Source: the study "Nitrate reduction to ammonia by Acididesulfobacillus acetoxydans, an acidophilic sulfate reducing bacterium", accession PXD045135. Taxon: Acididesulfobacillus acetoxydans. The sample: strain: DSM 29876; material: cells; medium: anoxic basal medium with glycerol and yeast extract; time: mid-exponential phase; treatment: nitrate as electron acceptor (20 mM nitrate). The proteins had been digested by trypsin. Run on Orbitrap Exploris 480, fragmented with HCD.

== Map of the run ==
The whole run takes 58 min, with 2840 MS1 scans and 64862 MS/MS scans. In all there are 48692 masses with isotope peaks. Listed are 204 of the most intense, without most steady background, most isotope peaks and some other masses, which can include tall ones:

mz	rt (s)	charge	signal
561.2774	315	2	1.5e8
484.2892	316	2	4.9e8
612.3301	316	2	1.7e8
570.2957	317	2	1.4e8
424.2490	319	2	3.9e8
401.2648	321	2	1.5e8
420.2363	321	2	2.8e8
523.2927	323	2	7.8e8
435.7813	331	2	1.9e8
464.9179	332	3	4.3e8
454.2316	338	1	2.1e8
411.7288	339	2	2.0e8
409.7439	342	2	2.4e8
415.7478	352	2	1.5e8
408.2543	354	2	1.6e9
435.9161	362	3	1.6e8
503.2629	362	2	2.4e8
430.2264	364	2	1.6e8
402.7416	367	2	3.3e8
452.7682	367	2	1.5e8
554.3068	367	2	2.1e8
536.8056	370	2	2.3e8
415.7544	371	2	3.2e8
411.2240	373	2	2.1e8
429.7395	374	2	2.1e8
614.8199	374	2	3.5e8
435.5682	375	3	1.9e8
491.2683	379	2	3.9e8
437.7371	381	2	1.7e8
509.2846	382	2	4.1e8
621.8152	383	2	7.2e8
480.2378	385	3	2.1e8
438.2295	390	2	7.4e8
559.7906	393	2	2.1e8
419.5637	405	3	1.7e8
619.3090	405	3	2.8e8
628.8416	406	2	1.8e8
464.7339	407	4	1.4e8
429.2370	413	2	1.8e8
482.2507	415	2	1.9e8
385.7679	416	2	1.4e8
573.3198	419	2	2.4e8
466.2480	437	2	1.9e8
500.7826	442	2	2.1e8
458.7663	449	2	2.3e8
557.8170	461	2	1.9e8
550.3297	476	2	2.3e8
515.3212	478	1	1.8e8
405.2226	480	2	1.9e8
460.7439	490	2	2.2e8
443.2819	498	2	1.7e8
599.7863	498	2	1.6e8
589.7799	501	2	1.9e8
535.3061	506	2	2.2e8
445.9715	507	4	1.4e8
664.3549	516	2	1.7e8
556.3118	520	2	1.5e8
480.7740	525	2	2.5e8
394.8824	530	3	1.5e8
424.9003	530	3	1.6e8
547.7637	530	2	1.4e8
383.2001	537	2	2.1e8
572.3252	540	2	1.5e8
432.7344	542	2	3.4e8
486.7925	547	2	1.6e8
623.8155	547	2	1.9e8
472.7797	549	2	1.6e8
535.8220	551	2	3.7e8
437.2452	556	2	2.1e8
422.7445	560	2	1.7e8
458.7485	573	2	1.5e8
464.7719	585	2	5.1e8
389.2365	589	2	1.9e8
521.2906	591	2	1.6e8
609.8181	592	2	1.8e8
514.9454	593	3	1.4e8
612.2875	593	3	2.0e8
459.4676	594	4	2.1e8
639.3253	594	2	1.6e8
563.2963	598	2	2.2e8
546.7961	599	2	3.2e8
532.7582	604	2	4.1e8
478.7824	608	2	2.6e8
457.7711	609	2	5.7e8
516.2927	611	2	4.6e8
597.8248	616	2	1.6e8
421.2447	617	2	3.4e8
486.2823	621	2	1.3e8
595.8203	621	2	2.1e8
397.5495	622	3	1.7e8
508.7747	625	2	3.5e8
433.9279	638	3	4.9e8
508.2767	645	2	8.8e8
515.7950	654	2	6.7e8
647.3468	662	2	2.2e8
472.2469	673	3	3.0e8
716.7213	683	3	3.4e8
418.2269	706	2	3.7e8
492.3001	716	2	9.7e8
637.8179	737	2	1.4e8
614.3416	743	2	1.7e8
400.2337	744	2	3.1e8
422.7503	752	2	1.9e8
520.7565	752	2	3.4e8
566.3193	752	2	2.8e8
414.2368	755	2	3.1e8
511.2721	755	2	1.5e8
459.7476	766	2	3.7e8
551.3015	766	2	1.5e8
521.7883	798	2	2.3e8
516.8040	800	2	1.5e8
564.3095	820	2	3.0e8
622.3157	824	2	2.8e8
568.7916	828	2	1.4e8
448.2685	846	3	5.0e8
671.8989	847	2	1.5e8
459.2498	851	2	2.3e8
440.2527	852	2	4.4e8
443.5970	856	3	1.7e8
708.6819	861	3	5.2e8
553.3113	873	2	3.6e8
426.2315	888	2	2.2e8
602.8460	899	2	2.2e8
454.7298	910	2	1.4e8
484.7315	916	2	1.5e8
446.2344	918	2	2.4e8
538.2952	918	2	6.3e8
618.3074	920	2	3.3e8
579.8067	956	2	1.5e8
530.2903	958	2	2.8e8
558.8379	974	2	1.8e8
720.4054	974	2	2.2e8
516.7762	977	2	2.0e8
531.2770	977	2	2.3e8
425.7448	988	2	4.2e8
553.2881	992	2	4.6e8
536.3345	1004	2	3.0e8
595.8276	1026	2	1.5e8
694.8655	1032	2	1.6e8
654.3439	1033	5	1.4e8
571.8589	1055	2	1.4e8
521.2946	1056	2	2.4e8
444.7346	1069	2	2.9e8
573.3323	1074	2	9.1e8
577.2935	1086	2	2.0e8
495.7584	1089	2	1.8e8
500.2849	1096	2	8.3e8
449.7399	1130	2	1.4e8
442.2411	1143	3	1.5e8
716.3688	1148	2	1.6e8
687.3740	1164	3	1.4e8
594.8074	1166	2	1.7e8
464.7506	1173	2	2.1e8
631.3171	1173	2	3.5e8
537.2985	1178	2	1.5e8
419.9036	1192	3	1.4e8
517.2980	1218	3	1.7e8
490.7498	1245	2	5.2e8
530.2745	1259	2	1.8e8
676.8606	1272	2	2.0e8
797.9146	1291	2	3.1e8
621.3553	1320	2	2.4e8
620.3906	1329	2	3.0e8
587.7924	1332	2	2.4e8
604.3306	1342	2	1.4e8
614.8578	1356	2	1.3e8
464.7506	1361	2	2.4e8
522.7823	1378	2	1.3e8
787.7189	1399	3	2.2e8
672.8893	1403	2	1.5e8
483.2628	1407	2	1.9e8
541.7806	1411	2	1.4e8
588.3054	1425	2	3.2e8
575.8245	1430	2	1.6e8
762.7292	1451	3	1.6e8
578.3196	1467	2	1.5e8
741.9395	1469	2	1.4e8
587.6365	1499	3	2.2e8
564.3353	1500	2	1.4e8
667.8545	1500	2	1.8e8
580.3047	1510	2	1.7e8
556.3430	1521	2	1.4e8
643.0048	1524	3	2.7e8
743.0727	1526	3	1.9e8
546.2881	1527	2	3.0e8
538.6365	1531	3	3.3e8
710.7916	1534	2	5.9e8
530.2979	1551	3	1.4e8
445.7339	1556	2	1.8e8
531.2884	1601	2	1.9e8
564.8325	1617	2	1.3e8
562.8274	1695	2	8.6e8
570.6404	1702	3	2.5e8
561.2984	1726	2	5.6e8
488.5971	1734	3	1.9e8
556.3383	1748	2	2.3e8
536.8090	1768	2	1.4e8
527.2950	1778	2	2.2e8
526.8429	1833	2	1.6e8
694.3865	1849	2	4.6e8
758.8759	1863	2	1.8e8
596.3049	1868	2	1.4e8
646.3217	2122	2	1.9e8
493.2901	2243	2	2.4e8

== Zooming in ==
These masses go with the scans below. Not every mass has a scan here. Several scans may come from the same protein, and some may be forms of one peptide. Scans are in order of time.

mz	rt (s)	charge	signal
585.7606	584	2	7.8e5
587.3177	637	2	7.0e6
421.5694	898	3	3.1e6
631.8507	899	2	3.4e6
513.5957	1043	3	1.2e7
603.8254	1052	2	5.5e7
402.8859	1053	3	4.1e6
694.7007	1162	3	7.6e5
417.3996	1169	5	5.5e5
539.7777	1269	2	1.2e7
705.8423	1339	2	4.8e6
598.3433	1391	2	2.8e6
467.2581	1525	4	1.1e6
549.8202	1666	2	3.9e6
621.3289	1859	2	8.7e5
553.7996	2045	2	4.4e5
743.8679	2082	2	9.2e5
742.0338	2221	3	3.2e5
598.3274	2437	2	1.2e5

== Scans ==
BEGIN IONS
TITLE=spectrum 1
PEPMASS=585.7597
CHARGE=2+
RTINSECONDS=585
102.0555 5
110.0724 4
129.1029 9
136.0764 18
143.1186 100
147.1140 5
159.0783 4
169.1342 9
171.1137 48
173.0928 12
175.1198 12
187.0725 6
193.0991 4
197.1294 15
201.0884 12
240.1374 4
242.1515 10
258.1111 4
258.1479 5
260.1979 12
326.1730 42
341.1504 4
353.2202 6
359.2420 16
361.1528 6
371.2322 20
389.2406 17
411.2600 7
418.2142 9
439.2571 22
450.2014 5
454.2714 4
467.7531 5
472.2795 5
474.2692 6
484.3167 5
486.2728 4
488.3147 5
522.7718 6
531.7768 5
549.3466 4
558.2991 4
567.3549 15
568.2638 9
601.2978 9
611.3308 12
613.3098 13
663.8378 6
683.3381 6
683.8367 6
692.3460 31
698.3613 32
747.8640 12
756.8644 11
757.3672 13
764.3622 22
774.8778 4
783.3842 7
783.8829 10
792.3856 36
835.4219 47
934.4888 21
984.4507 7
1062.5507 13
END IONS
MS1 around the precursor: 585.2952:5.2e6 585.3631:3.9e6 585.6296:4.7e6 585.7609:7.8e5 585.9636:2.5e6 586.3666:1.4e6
Peaks accounted for: {"y1-H2O": 129.10, "immonium Y": 136.08, "y1": 147.11, "a2": 159.08, "b2": 187.07, "y5": 486.27, "y6": 601.30, "y7": 764.36, "y9": 984.45}
Match: ADGYYDQGGPK (0.90)
From: Glycosyl transferase (DEACI_0993, A0A8S0X3S9)
Likely co-fragmented peptide: AVAEGTYQVHSHDIAR, charge 3, m/z 585.29; its peaks: b2 171.11, y1 175.12, b3 242.15, y3 359.24, y4 474.27, y5 611.33, y6 698.36, y7 835.42, y8 934.49, y9 1062.55

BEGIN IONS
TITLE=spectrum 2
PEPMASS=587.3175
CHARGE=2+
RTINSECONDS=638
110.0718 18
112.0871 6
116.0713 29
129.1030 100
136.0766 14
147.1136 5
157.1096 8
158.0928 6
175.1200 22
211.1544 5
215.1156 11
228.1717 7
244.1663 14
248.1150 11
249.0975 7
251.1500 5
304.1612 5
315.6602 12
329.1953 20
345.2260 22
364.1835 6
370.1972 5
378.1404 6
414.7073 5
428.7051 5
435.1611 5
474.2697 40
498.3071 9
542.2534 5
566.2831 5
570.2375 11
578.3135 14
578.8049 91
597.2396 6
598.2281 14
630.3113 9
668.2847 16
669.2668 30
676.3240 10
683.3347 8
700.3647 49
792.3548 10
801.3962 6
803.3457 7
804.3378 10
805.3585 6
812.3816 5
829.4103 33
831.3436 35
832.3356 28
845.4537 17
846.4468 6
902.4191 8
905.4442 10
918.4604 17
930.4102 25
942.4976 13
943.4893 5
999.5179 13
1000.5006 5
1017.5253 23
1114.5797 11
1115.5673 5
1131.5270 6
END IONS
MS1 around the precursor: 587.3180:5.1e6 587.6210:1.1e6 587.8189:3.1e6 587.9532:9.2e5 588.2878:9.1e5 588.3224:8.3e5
Peaks accounted for: {"immonium R-NH3": 112.09, "y1-H2O": 157.11, "y1-NH3": 158.09, "y1": 175.12, "y2-NH3": 215.12, "y3": 345.23, "y4": 474.27, "b4": 498.31, "prec-H2O^2": 578.31, "prec-NH3^2": 578.80, "y6": 676.32, "b6-NH3": 683.33, "b6": 700.36, "b7-NH3": 812.38, "b7": 829.41, "y8": 918.46, "b8": 942.50, "b9": 999.52, "y9-NH3": 1000.50, "y9": 1017.53}
Match: RVLESDELGR (0.99)
From: 4Fe-4S ferredoxin-type iron-sulfur binding domain profile (DEACI_2104, A0A8S0XX31)

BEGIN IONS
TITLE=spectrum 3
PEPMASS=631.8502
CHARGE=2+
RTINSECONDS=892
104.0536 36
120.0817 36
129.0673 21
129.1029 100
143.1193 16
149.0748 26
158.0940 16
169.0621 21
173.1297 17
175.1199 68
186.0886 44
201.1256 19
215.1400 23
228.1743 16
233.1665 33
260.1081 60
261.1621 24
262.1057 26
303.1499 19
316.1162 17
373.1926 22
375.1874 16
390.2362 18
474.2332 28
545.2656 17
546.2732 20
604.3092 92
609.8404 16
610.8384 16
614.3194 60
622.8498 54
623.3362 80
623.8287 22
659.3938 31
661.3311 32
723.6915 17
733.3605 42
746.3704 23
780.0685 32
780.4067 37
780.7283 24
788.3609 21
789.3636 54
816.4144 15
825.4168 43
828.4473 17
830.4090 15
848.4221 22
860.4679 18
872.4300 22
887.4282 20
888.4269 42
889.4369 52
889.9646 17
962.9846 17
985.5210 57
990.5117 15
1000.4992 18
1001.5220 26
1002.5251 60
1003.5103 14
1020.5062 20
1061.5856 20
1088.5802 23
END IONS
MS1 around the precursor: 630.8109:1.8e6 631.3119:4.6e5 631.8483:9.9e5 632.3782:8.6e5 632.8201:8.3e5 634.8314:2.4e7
Peaks accounted for: {"immonium F": 120.08, "y1-NH3": 158.09, "y1": 175.12, "a2": 233.17, "b2": 261.16, "y6": 604.31, "prec-H2O^2": 622.85, "prec-NH3^2": 623.34, "b5": 659.39, "y7": 733.36, "y8-NH3": 872.43, "y9-NH3": 985.52, "y9": 1002.53, "b10": 1088.58}
Match: FILREPGSSTR (0.99)
From: HTH-type transcriptional activator CmpR (DEACI_0236, A0A8S0WQX9)
Likely co-fragmented peptide: MQLVNEAPSDR, charge 2, m/z 630.31; its peaks: b2 260.11, b3 373.19, y4 474.23, y7 788.36, y8 887.43

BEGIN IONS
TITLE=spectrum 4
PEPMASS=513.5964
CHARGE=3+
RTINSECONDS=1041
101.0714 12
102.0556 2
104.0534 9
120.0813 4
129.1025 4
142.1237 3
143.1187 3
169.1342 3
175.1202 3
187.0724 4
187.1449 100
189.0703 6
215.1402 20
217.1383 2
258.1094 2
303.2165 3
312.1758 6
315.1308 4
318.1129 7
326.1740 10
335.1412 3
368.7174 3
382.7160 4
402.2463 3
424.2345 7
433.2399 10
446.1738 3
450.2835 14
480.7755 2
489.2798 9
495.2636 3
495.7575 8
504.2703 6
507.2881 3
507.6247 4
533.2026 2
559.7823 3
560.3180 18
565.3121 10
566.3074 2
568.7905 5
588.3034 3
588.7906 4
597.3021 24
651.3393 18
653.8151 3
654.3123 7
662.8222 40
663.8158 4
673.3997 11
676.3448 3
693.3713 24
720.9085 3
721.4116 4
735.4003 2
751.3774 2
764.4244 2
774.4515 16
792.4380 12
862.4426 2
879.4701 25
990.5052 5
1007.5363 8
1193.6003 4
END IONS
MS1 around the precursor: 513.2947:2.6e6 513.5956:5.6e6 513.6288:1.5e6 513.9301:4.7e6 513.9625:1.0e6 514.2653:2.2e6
Peaks accounted for: {"immonium Q": 101.07, "immonium E": 102.06, "immonium M": 104.05, "immonium F": 120.08, "y1-H2O": 129.10, "internal GE": 187.07, "a2": 187.14, "internal MG": 189.07, "b2": 215.14, "internal EQ": 258.11, "y2": 303.22, "internal GEQ": 315.13, "internal MGE": 318.11, "internal MGEQ": 446.17, "y3": 450.28, "y8-H2O^2": 495.26, "y8-NH3^2": 495.76, "y8^2": 504.27, "y9-H2O^2": 559.78, "y4": 565.31, "y9^2": 568.79, "y10-NH3^2": 588.79, "y10^2": 597.30, "y11-H2O^2": 653.82, "y11-NH3^2": 654.31, "y11^2": 662.82, "y5-NH3": 676.34, "y5": 693.37, "y6": 792.44, "y7-NH3": 862.44, "y7": 879.47, "y8-NH3": 990.51, "y8": 1007.54, "y10": 1193.60}
Match: TIMGEQSVQDFRK (0.99)
From: Arsenite methyltransferase (DEACI_2790, A0A8S0Y0Q8)

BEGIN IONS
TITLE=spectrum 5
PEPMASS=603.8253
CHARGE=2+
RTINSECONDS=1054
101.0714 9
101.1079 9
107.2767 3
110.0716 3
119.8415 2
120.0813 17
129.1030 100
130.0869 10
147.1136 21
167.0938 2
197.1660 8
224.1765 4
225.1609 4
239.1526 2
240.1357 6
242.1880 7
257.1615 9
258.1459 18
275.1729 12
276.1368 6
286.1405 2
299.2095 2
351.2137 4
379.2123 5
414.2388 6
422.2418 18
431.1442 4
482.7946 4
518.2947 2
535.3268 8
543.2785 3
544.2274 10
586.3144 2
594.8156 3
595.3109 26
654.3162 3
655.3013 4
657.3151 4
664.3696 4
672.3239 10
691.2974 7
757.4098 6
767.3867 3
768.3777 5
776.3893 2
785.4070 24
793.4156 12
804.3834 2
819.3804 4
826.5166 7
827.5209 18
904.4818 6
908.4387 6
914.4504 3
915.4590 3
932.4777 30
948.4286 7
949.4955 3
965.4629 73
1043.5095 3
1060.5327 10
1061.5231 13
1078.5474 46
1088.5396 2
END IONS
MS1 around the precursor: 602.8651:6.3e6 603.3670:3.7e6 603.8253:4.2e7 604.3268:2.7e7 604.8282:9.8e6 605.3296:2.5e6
Peaks accounted for: {"immonium Q": 101.07, "a1": 101.11, "immonium F": 120.08, "y1-H2O": 129.10, "y1-NH3": 130.09, "y1": 147.11, "b2-H2O": 224.18, "b2-NH3": 225.16, "b2": 242.19, "y2-H2O": 257.16, "y2-NH3": 258.15, "y2": 275.17, "internal FQ": 276.14, "internal LGD": 286.14, "b3": 299.21, "b4": 414.24, "y3": 422.24, "internal GDEE": 431.14, "y4-NH3": 518.29, "y4": 535.33, "b5": 543.28, "prec-H2O^2": 594.82, "prec-NH3^2": 595.31, "b6-H2O": 654.32, "b6-NH3": 655.30, "y5": 664.37, "b6": 672.32, "a7": 757.41, "b7-NH3": 768.38, "y6-NH3": 776.39, "b7": 785.41, "y6": 793.42, "a8": 904.48, "y7": 908.44, "b8-NH3": 915.46, "b8": 932.48, "y8-NH3": 948.43, "y8": 965.46, "b9-NH3": 1043.51, "b9": 1060.53, "y9-NH3": 1061.52, "y9": 1078.55}
Match: KLGDEELFQK (0.99)
From: 4Fe-4S ferredoxin-type, iron-sulphur binding domain protein (DEACI_0458, A0A8S0W6G6)

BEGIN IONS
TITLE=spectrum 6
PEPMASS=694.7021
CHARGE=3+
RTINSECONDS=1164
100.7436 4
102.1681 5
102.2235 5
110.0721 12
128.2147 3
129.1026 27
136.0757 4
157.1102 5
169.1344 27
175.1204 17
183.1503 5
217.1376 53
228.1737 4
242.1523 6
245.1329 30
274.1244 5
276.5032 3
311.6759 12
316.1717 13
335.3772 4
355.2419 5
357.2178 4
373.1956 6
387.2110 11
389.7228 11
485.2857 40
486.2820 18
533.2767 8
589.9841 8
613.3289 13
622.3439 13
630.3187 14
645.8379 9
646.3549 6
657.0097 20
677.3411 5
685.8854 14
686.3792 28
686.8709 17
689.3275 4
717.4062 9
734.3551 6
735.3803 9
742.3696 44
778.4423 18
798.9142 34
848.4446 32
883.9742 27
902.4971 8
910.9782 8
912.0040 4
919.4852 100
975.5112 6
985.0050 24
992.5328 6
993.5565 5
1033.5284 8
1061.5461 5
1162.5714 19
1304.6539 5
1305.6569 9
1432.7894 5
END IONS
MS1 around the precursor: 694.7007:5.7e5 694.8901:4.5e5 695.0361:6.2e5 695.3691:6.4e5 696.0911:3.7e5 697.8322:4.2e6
Peaks accounted for: no ion series assigned
Match: no peptide assigned

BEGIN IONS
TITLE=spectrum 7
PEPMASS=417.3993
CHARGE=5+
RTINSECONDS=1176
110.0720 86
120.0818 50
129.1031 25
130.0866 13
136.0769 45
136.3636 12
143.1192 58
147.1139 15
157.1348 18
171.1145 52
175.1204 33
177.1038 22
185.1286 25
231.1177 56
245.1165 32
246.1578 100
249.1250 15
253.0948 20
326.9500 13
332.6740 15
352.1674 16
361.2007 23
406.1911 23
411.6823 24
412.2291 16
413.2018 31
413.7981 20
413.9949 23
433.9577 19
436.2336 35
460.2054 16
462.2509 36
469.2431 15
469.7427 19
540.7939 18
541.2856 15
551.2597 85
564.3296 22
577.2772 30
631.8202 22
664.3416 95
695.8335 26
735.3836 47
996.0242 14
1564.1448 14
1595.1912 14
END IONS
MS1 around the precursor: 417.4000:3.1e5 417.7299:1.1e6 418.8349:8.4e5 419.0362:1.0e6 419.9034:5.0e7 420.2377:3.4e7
Peaks accounted for: {"immonium H": 110.07, "immonium F": 120.08, "y1": 175.12, "b4^2": 245.12, "b2": 253.09, "b3": 352.17, "y2": 361.20, "b7^2": 411.68, "prec-H2O^5": 413.80, "prec-NH3^5": 413.99, "b12^3": 460.21, "y3": 462.25, "y4": 577.28, "y11^2": 695.83}
Match: HDVHGFEMDRPGKDTWR (0.99)
From: Molybdopterin-guanine dinucleotide biosynthesis protein MobB (DEACI_0232, A0A8S0X706)

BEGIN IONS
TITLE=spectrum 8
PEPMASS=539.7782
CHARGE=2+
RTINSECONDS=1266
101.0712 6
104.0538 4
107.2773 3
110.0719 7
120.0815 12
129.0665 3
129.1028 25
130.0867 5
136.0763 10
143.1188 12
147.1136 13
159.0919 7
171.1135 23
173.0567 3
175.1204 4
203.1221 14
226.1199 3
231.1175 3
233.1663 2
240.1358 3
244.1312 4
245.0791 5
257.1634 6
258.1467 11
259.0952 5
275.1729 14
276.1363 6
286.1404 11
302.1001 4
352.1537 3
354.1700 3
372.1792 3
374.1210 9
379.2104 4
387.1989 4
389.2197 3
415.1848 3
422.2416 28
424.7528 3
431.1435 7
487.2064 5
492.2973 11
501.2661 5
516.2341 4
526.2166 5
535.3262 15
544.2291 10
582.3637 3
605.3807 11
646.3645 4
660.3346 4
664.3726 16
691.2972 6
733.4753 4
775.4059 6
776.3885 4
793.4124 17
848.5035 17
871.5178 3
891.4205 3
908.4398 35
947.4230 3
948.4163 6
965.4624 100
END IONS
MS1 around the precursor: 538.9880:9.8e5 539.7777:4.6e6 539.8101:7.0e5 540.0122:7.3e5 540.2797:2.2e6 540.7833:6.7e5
Compared with scan 5, this peptide measures about 128.09 Da lighter. Shared peaks include that scan's y1, y2, y3, y4, y5, y6, y7 and y8. Shifted by that mass: that scan's b3 to 171.11 (b2 here), b4 to 286.14 (b3 here), b5 to 415.18 (b4 here), b6 to 544.23 (b5 here).
Peaks accounted for: {"immonium Q": 101.07, "immonium F": 120.08, "y1-H2O": 129.10, "y1-NH3": 130.09, "a2": 143.12, "y1": 147.11, "b2": 171.11, "internal GD": 173.06, "internal DE": 245.08, "y2-H2O": 257.16, "a3": 258.15, "internal EE": 259.10, "y2": 275.17, "internal FQ": 276.14, "b3": 286.14, "internal GDE": 302.10, "internal EEL-H2O": 354.17, "internal EEL": 372.18, "internal DEE": 374.12, "internal LFQ": 389.22, "b4": 415.18, "y3": 422.24, "internal GDEE": 431.14, "internal DEEL": 487.21, "a5": 516.23, "b5-H2O": 526.22, "y4": 535.33, "b5": 544.23, "y5-H2O": 646.36, "y5": 664.37, "y6-H2O": 775.41, "y6-NH3": 776.39, "y6": 793.41, "y7-NH3": 891.42, "y7": 908.44, "y8": 965.46}
Match: LGDEELFQK (0.99)
From: 4Fe-4S ferredoxin-type, iron-sulphur binding domain protein (DEACI_0458, A0A8S0W6G6)
Likely co-fragmented peptide: MVDKIIGFR, charge 2, m/z 539.81; its peaks: y1 175.12, b2 231.12, y3 379.21, y4 492.30, y5 605.38, y6 733.48, y7 848.50

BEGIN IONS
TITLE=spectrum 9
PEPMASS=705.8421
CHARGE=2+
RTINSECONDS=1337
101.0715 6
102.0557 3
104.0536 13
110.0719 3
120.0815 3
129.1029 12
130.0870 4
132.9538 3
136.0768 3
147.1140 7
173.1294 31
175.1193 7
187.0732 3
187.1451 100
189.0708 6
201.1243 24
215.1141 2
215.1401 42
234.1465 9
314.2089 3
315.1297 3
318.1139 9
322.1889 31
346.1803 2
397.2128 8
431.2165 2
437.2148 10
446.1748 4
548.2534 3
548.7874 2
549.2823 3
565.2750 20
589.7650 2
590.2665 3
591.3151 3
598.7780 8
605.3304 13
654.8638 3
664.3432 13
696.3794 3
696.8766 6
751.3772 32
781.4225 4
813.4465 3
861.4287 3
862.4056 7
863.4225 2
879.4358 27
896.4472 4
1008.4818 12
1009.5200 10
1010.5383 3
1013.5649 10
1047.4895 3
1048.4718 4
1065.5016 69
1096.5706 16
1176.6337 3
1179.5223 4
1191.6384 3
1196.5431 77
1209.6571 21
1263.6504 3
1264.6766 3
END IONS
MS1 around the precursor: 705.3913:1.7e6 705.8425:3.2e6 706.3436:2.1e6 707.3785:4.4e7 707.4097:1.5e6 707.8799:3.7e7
Compared with scan 4, the neutral mass is about 128.10 Da lighter. The peaks in common include that scan's b2. Moved by the same mass: scan 4's y2 to 175.12 (y1 here), y3 to 322.19 (y2 here), y4 to 437.21 (y3 here), y5 to 565.28 (y4 here), y6 to 664.34 (y5 here).
Peaks accounted for: {"immonium Q": 101.07, "immonium E": 102.06, "immonium M": 104.05, "immonium F": 120.08, "y1": 175.12, "internal GE": 187.07, "a2": 187.15, "internal MG": 189.07, "b2": 215.14, "internal GEQ": 315.13, "internal MGE": 318.11, "y2": 322.19, "b3": 346.18, "y7-H2O^2": 431.22, "y3": 437.21, "internal MGEQ": 446.17, "y4-NH3": 548.25, "y4": 565.28, "y10-H2O^2": 589.77, "y10-NH3^2": 590.27, "y10^2": 598.78, "y5": 664.34, "y6": 751.38, "y7-H2O": 861.43, "y7-NH3": 862.41, "y7": 879.44, "y8": 1008.48, "y9-H2O": 1047.49, "y9-NH3": 1048.47, "y9": 1065.50, "y10-NH3": 1179.52, "y10": 1196.54}
Match: TIMGEQSVQDFR (0.99)
From: Arsenite methyltransferase (DEACI_2790, A0A8S0Y0Q8)
Likely co-fragmented peptide: TVLSIDRLDYSK, charge 2, m/z 705.39; its peaks: y1 147.11, b2 201.12, y2 234.15, b3 314.21, y3 397.21, y6 781.42, y7 896.45, b9 1013.56, y9 1096.57, b10 1176.63, y10 1209.66

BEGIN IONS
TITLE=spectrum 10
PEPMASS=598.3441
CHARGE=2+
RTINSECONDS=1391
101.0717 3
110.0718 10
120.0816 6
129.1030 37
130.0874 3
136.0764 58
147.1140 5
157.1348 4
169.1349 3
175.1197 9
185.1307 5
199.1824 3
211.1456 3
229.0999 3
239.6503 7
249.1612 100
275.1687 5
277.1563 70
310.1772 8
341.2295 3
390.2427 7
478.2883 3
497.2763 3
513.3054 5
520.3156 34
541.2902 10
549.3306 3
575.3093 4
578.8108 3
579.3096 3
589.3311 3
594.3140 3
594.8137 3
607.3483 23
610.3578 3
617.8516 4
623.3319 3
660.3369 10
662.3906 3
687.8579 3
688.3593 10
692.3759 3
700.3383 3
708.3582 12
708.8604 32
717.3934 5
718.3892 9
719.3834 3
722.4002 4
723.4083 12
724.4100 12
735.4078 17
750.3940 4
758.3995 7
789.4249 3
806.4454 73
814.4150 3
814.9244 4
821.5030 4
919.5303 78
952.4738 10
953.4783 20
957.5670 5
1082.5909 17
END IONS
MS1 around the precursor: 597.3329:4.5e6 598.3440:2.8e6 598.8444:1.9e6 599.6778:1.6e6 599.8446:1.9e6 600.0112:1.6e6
Peaks accounted for: {"immonium Q": 101.07, "y1-H2O": 129.10, "y1-NH3": 130.09, "immonium Y": 136.08, "y1": 147.11, "internal IA-CO": 157.13, "internal IA": 185.13, "internal PL": 211.15, "a2": 249.16, "b2": 277.16, "y2": 310.18, "b3": 390.24, "y4": 520.32, "y5": 607.35, "y6-H2O": 717.39, "y6": 735.41, "y7-NH3": 789.42, "y7": 806.45, "y8": 919.53, "y9": 1082.59}
Match: IYIAQSPLYK (0.99)
From: DNA topoisomerase (ATP-hydrolyzing) (DEACI_2839, A0A8S0WH31)

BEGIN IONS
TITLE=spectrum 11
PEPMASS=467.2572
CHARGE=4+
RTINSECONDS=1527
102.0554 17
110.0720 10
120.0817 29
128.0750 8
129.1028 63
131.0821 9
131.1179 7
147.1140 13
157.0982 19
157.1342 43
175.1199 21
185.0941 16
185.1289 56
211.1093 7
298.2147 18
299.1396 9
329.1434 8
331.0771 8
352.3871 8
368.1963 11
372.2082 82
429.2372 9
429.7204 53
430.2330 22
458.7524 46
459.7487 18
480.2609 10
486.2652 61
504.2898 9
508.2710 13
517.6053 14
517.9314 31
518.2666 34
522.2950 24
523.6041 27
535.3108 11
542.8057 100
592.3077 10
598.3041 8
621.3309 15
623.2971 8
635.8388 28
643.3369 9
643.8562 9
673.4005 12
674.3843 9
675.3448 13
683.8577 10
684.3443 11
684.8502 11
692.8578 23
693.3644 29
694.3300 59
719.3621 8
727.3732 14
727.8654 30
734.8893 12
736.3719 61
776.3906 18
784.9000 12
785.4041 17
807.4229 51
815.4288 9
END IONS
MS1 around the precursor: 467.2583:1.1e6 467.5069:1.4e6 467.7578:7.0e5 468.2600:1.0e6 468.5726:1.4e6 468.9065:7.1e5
Peaks accounted for: {"immonium E": 102.06, "immonium F": 120.08, "y1-H2O": 129.10, "y1": 147.11, "b8^2": 430.23, "b6": 673.40, "y5-H2O": 675.34, "y5": 693.36, "y12^2": 719.36}
Match: KAKTIMGEQSVQDFRK (0.45)
From: Arsenite methyltransferase (DEACI_2790, A0A8S0Y0Q8), if the peptide is right

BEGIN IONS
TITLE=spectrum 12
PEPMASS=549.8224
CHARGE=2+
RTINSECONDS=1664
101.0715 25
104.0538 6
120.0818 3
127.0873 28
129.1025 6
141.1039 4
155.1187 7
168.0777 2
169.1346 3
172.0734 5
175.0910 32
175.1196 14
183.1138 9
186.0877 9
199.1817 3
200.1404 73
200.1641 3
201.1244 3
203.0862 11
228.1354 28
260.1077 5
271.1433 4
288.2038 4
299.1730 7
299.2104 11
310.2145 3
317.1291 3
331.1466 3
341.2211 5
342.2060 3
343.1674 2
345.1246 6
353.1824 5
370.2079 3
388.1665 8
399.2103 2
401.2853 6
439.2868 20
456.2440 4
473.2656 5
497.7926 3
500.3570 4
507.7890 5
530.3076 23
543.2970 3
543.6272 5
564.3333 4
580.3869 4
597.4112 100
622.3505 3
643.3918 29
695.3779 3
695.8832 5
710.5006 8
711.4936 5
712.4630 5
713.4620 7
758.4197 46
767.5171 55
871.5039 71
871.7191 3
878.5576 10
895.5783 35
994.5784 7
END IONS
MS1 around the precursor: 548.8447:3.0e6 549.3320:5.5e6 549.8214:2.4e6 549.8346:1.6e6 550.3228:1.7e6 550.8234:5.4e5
Peaks accounted for: {"y1": 175.12, "a2": 200.14, "b2": 228.14, "internal LNA": 299.17, "b3": 341.22, "internal IID": 342.21, "b4": 456.24, "y5": 530.31, "y6": 643.39, "y7": 758.42, "y8": 871.50}
Match: NIIDLGLNAR (0.99)
From: Arsenite methyltransferase (DEACI_2790, A0A8S0Y0Q8)
Likely co-fragmented peptide: AMQGLPVIIR, charge 2, m/z 549.33; its peaks: b2 203.09, y2 288.20, b3 331.15, b4 388.17, y4 500.36, y5 597.41, y6 710.50, y7 767.52, y8 895.58

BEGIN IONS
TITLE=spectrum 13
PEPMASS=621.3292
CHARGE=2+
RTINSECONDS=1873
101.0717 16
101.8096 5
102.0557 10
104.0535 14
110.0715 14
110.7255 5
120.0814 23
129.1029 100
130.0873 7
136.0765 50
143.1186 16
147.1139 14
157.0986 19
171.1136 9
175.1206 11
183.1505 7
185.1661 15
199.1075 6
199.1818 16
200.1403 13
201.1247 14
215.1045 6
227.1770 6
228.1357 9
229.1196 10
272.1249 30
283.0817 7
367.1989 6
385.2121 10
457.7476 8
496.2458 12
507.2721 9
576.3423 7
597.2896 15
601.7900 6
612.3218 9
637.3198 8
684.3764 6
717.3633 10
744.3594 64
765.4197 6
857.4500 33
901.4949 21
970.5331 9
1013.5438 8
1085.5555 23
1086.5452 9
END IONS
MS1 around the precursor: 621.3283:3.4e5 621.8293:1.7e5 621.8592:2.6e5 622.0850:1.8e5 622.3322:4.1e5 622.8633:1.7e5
Peaks accounted for: {"immonium E": 102.06, "immonium F": 120.08, "a2": 129.10, "y1-NH3": 130.09, "immonium Y": 136.08, "y1": 147.11, "b2": 157.10, "internal LI-CO": 199.18, "internal DL-CO": 201.12, "internal VD": 215.10, "internal LI": 227.18, "internal DL": 229.12, "b3": 272.12, "y3": 367.20, "b4": 385.21, "y4": 496.25, "y5": 597.29, "prec-H2O^2": 612.32, "y6": 744.36, "y7": 857.45, "y8": 970.53, "y9": 1085.56}
Match: GVDLIFTEGYK (0.99)
From: Molybdopterin-guanine dinucleotide biosynthesis protein MobB (DEACI_0232, A0A8S0X706)

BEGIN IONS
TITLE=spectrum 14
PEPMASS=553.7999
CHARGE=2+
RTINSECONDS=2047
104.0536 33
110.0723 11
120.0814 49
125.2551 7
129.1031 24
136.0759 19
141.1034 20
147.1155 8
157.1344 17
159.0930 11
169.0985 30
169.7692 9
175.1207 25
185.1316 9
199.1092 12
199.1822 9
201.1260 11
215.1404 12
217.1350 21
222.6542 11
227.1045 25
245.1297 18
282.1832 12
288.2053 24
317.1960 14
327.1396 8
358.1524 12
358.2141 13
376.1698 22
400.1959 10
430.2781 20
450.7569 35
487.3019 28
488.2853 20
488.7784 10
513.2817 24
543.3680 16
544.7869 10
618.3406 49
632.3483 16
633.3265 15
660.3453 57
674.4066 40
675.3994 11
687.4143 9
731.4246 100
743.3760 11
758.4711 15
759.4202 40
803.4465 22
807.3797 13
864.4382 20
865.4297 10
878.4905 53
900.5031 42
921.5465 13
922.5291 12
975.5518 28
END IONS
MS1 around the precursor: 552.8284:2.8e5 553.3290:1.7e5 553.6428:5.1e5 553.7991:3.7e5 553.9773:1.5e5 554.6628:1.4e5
Peaks accounted for: {"immonium M": 104.05, "immonium F": 120.08, "y1": 175.12, "b3-H2O": 358.15, "internal PFL": 358.21, "b3": 376.17, "y4": 487.30, "y8^2": 488.29, "prec-H2O^2": 544.79, "y5": 618.34, "y6": 731.42, "y7": 878.49, "y8": 975.55}
Match: MPFLMALQR (0.99)
From: Glycosyl transferase (DEACI_0993, A0A8S0X3S9)
Likely co-fragmented peptide: RNEIFVPEMLIAAR, charge 3, m/z 553.64; its peaks: y3 317.20, b3 400.20, y4 430.28, b4 513.28, y5 543.37, b5 660.35, y6 674.41, b6 759.42, y7 803.45, y8 900.50

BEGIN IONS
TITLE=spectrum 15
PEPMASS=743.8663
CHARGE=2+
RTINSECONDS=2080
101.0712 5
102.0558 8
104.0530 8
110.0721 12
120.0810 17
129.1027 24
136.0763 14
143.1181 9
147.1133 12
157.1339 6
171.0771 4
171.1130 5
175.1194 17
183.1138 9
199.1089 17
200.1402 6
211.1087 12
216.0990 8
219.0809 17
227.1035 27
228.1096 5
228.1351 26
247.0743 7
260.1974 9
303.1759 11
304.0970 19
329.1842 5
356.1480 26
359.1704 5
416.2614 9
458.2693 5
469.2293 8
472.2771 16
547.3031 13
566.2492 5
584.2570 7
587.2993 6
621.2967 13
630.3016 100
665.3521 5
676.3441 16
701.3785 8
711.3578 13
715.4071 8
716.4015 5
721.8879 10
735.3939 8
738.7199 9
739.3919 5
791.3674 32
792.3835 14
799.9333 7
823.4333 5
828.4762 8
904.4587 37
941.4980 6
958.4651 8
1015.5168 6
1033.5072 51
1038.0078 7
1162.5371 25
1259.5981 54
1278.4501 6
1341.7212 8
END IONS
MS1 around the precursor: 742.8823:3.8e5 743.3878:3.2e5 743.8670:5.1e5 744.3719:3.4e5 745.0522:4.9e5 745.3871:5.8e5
Peaks accounted for: {"immonium E": 102.06, "immonium M": 104.05, "y1": 175.12, "internal PE-CO": 199.11, "a2": 200.14, "b2-NH3": 211.11, "internal PE": 227.10, "internal PE+i": 228.11, "b2": 228.14, "y3": 303.18, "internal PEE": 356.15, "y4": 416.26, "internal PEEL": 469.23, "y5": 547.30, "b5-NH3": 566.25, "internal PEELD": 584.26, "y11-H2O^2": 621.30, "y11^2": 630.30, "y6": 676.34, "y7": 791.37, "y8": 904.46, "y9": 1033.51, "y10": 1162.54, "y11": 1259.60}
Match: LNPEELDEMLAGR (0.99)
From: Nitroreductase (DEACI_1636, A0A8S0WY89)

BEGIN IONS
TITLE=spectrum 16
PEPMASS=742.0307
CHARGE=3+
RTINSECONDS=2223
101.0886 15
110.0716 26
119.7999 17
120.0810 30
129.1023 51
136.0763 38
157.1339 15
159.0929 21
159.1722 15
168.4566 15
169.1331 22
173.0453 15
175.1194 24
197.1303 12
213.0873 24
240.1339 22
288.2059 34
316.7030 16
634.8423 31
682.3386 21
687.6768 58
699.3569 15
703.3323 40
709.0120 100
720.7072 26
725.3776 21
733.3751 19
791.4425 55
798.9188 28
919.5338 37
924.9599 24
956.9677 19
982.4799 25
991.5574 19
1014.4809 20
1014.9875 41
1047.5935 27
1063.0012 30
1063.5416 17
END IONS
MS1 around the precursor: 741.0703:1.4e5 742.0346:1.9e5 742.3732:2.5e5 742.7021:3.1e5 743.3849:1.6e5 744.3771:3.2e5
Peaks accounted for: {"immonium F": 120.08, "a2": 169.13, "y1": 175.12, "b2": 197.13, "y2": 288.21, "y18^3": 709.01, "y6": 791.44, "y13^2": 798.92, "y7": 919.53, "y16^2": 956.97, "y17-CH4SO^2": 982.48, "y17^2": 1014.48, "y17^2+i": 1014.99, "y8": 1047.59, "y18^2": 1063.00}
Match: VPDNSDMM(+15.99)TAVQKFENLLR (0.60); else VPDNSDM(+15.99)MTAVQKFENLLR (0.40)
Same sequence; the site is what is uncertain.
From: Periplasmic binding protein domain (DEACI_1349, A0A8S0WXK9)

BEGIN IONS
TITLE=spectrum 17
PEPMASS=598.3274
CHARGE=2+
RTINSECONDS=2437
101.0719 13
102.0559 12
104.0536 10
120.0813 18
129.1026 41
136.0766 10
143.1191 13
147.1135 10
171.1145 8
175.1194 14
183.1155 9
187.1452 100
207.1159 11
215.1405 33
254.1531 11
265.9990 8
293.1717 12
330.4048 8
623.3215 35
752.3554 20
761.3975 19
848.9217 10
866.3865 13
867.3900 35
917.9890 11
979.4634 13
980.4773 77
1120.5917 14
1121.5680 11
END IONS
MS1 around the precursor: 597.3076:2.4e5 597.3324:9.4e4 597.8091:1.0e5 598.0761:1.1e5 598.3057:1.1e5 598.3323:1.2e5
Peaks accounted for: no ion series assigned
Match: unidentified

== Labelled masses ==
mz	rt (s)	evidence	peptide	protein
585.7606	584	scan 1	ADGYYDQGGPK	Glycosyl transferase (A0A8S0X3S9)
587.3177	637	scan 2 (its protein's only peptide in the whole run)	RVLESDELGR	4Fe-4S ferredoxin-type iron-sulfur binding domain profile (A0A8S0XX31) (rests on one peptide)
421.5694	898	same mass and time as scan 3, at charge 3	FILREPGSSTR	HTH-type transcriptional activator CmpR (A0A8S0WQX9)
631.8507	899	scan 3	FILREPGSSTR	HTH-type transcriptional activator CmpR (A0A8S0WQX9)
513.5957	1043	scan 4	TIMGEQSVQDFRK	Arsenite methyltransferase (A0A8S0Y0Q8)
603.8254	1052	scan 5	KLGDEELFQK	4Fe-4S ferredoxin-type, iron-sulphur binding domain protein (A0A8S0W6G6)
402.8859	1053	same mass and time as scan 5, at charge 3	KLGDEELFQK	4Fe-4S ferredoxin-type, iron-sulphur binding domain protein (A0A8S0W6G6)
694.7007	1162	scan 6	unknown	-
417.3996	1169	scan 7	HDVHGFEMDRPGKDTWR	Molybdopterin-guanine dinucleotide biosynthesis protein MobB (A0A8S0X706)
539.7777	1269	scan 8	LGDEELFQK	4Fe-4S ferredoxin-type, iron-sulphur binding domain protein (A0A8S0W6G6)
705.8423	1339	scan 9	TIMGEQSVQDFR	Arsenite methyltransferase (A0A8S0Y0Q8)
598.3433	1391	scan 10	IYIAQSPLYK	DNA topoisomerase (ATP-hydrolyzing) (A0A8S0WH31)
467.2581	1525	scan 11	KAKTIMGEQSVQDFRK (only a guess)	Arsenite methyltransferase (A0A8S0Y0Q8), if the peptide is right
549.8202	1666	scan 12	NIIDLGLNAR	Arsenite methyltransferase (A0A8S0Y0Q8)
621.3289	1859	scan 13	GVDLIFTEGYK	Molybdopterin-guanine dinucleotide biosynthesis protein MobB (A0A8S0X706)
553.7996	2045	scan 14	MPFLMALQR	Glycosyl transferase (A0A8S0X3S9)
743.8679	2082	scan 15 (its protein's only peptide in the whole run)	LNPEELDEMLAGR	Nitroreductase (A0A8S0WY89) (rests on one peptide)
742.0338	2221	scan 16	VPDNSDMM(+15.99)TAVQKFENLLR (site uncertain)	Periplasmic binding protein domain (A0A8S0WXK9)
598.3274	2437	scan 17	unknown	-

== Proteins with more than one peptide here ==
- Scans 1 and 14: 2 peptides of Glycosyl transferase (DEACI_0993, A0A8S0X3S9). These scans cover residues 162-170 and 219-229 of its 260 residues.
- Scans 4, 9 and 12: 3 peptides of Arsenite methyltransferase (DEACI_2790, A0A8S0Y0Q8). These scans cover residues 76-85 and 167-179 of its 209 residues. Scan 11 may belong here too.
- Scans 5 and 8: 2 peptides of 4Fe-4S ferredoxin-type, iron-sulphur binding domain protein (DEACI_0458, A0A8S0W6G6). These scans cover residues 198-207 of its 390 residues.
- Scans 7 and 13: 2 peptides of Molybdopterin-guanine dinucleotide biosynthesis protein MobB (DEACI_0232, A0A8S0X706). These scans cover residues 50-66 and 104-114 of its 178 residues.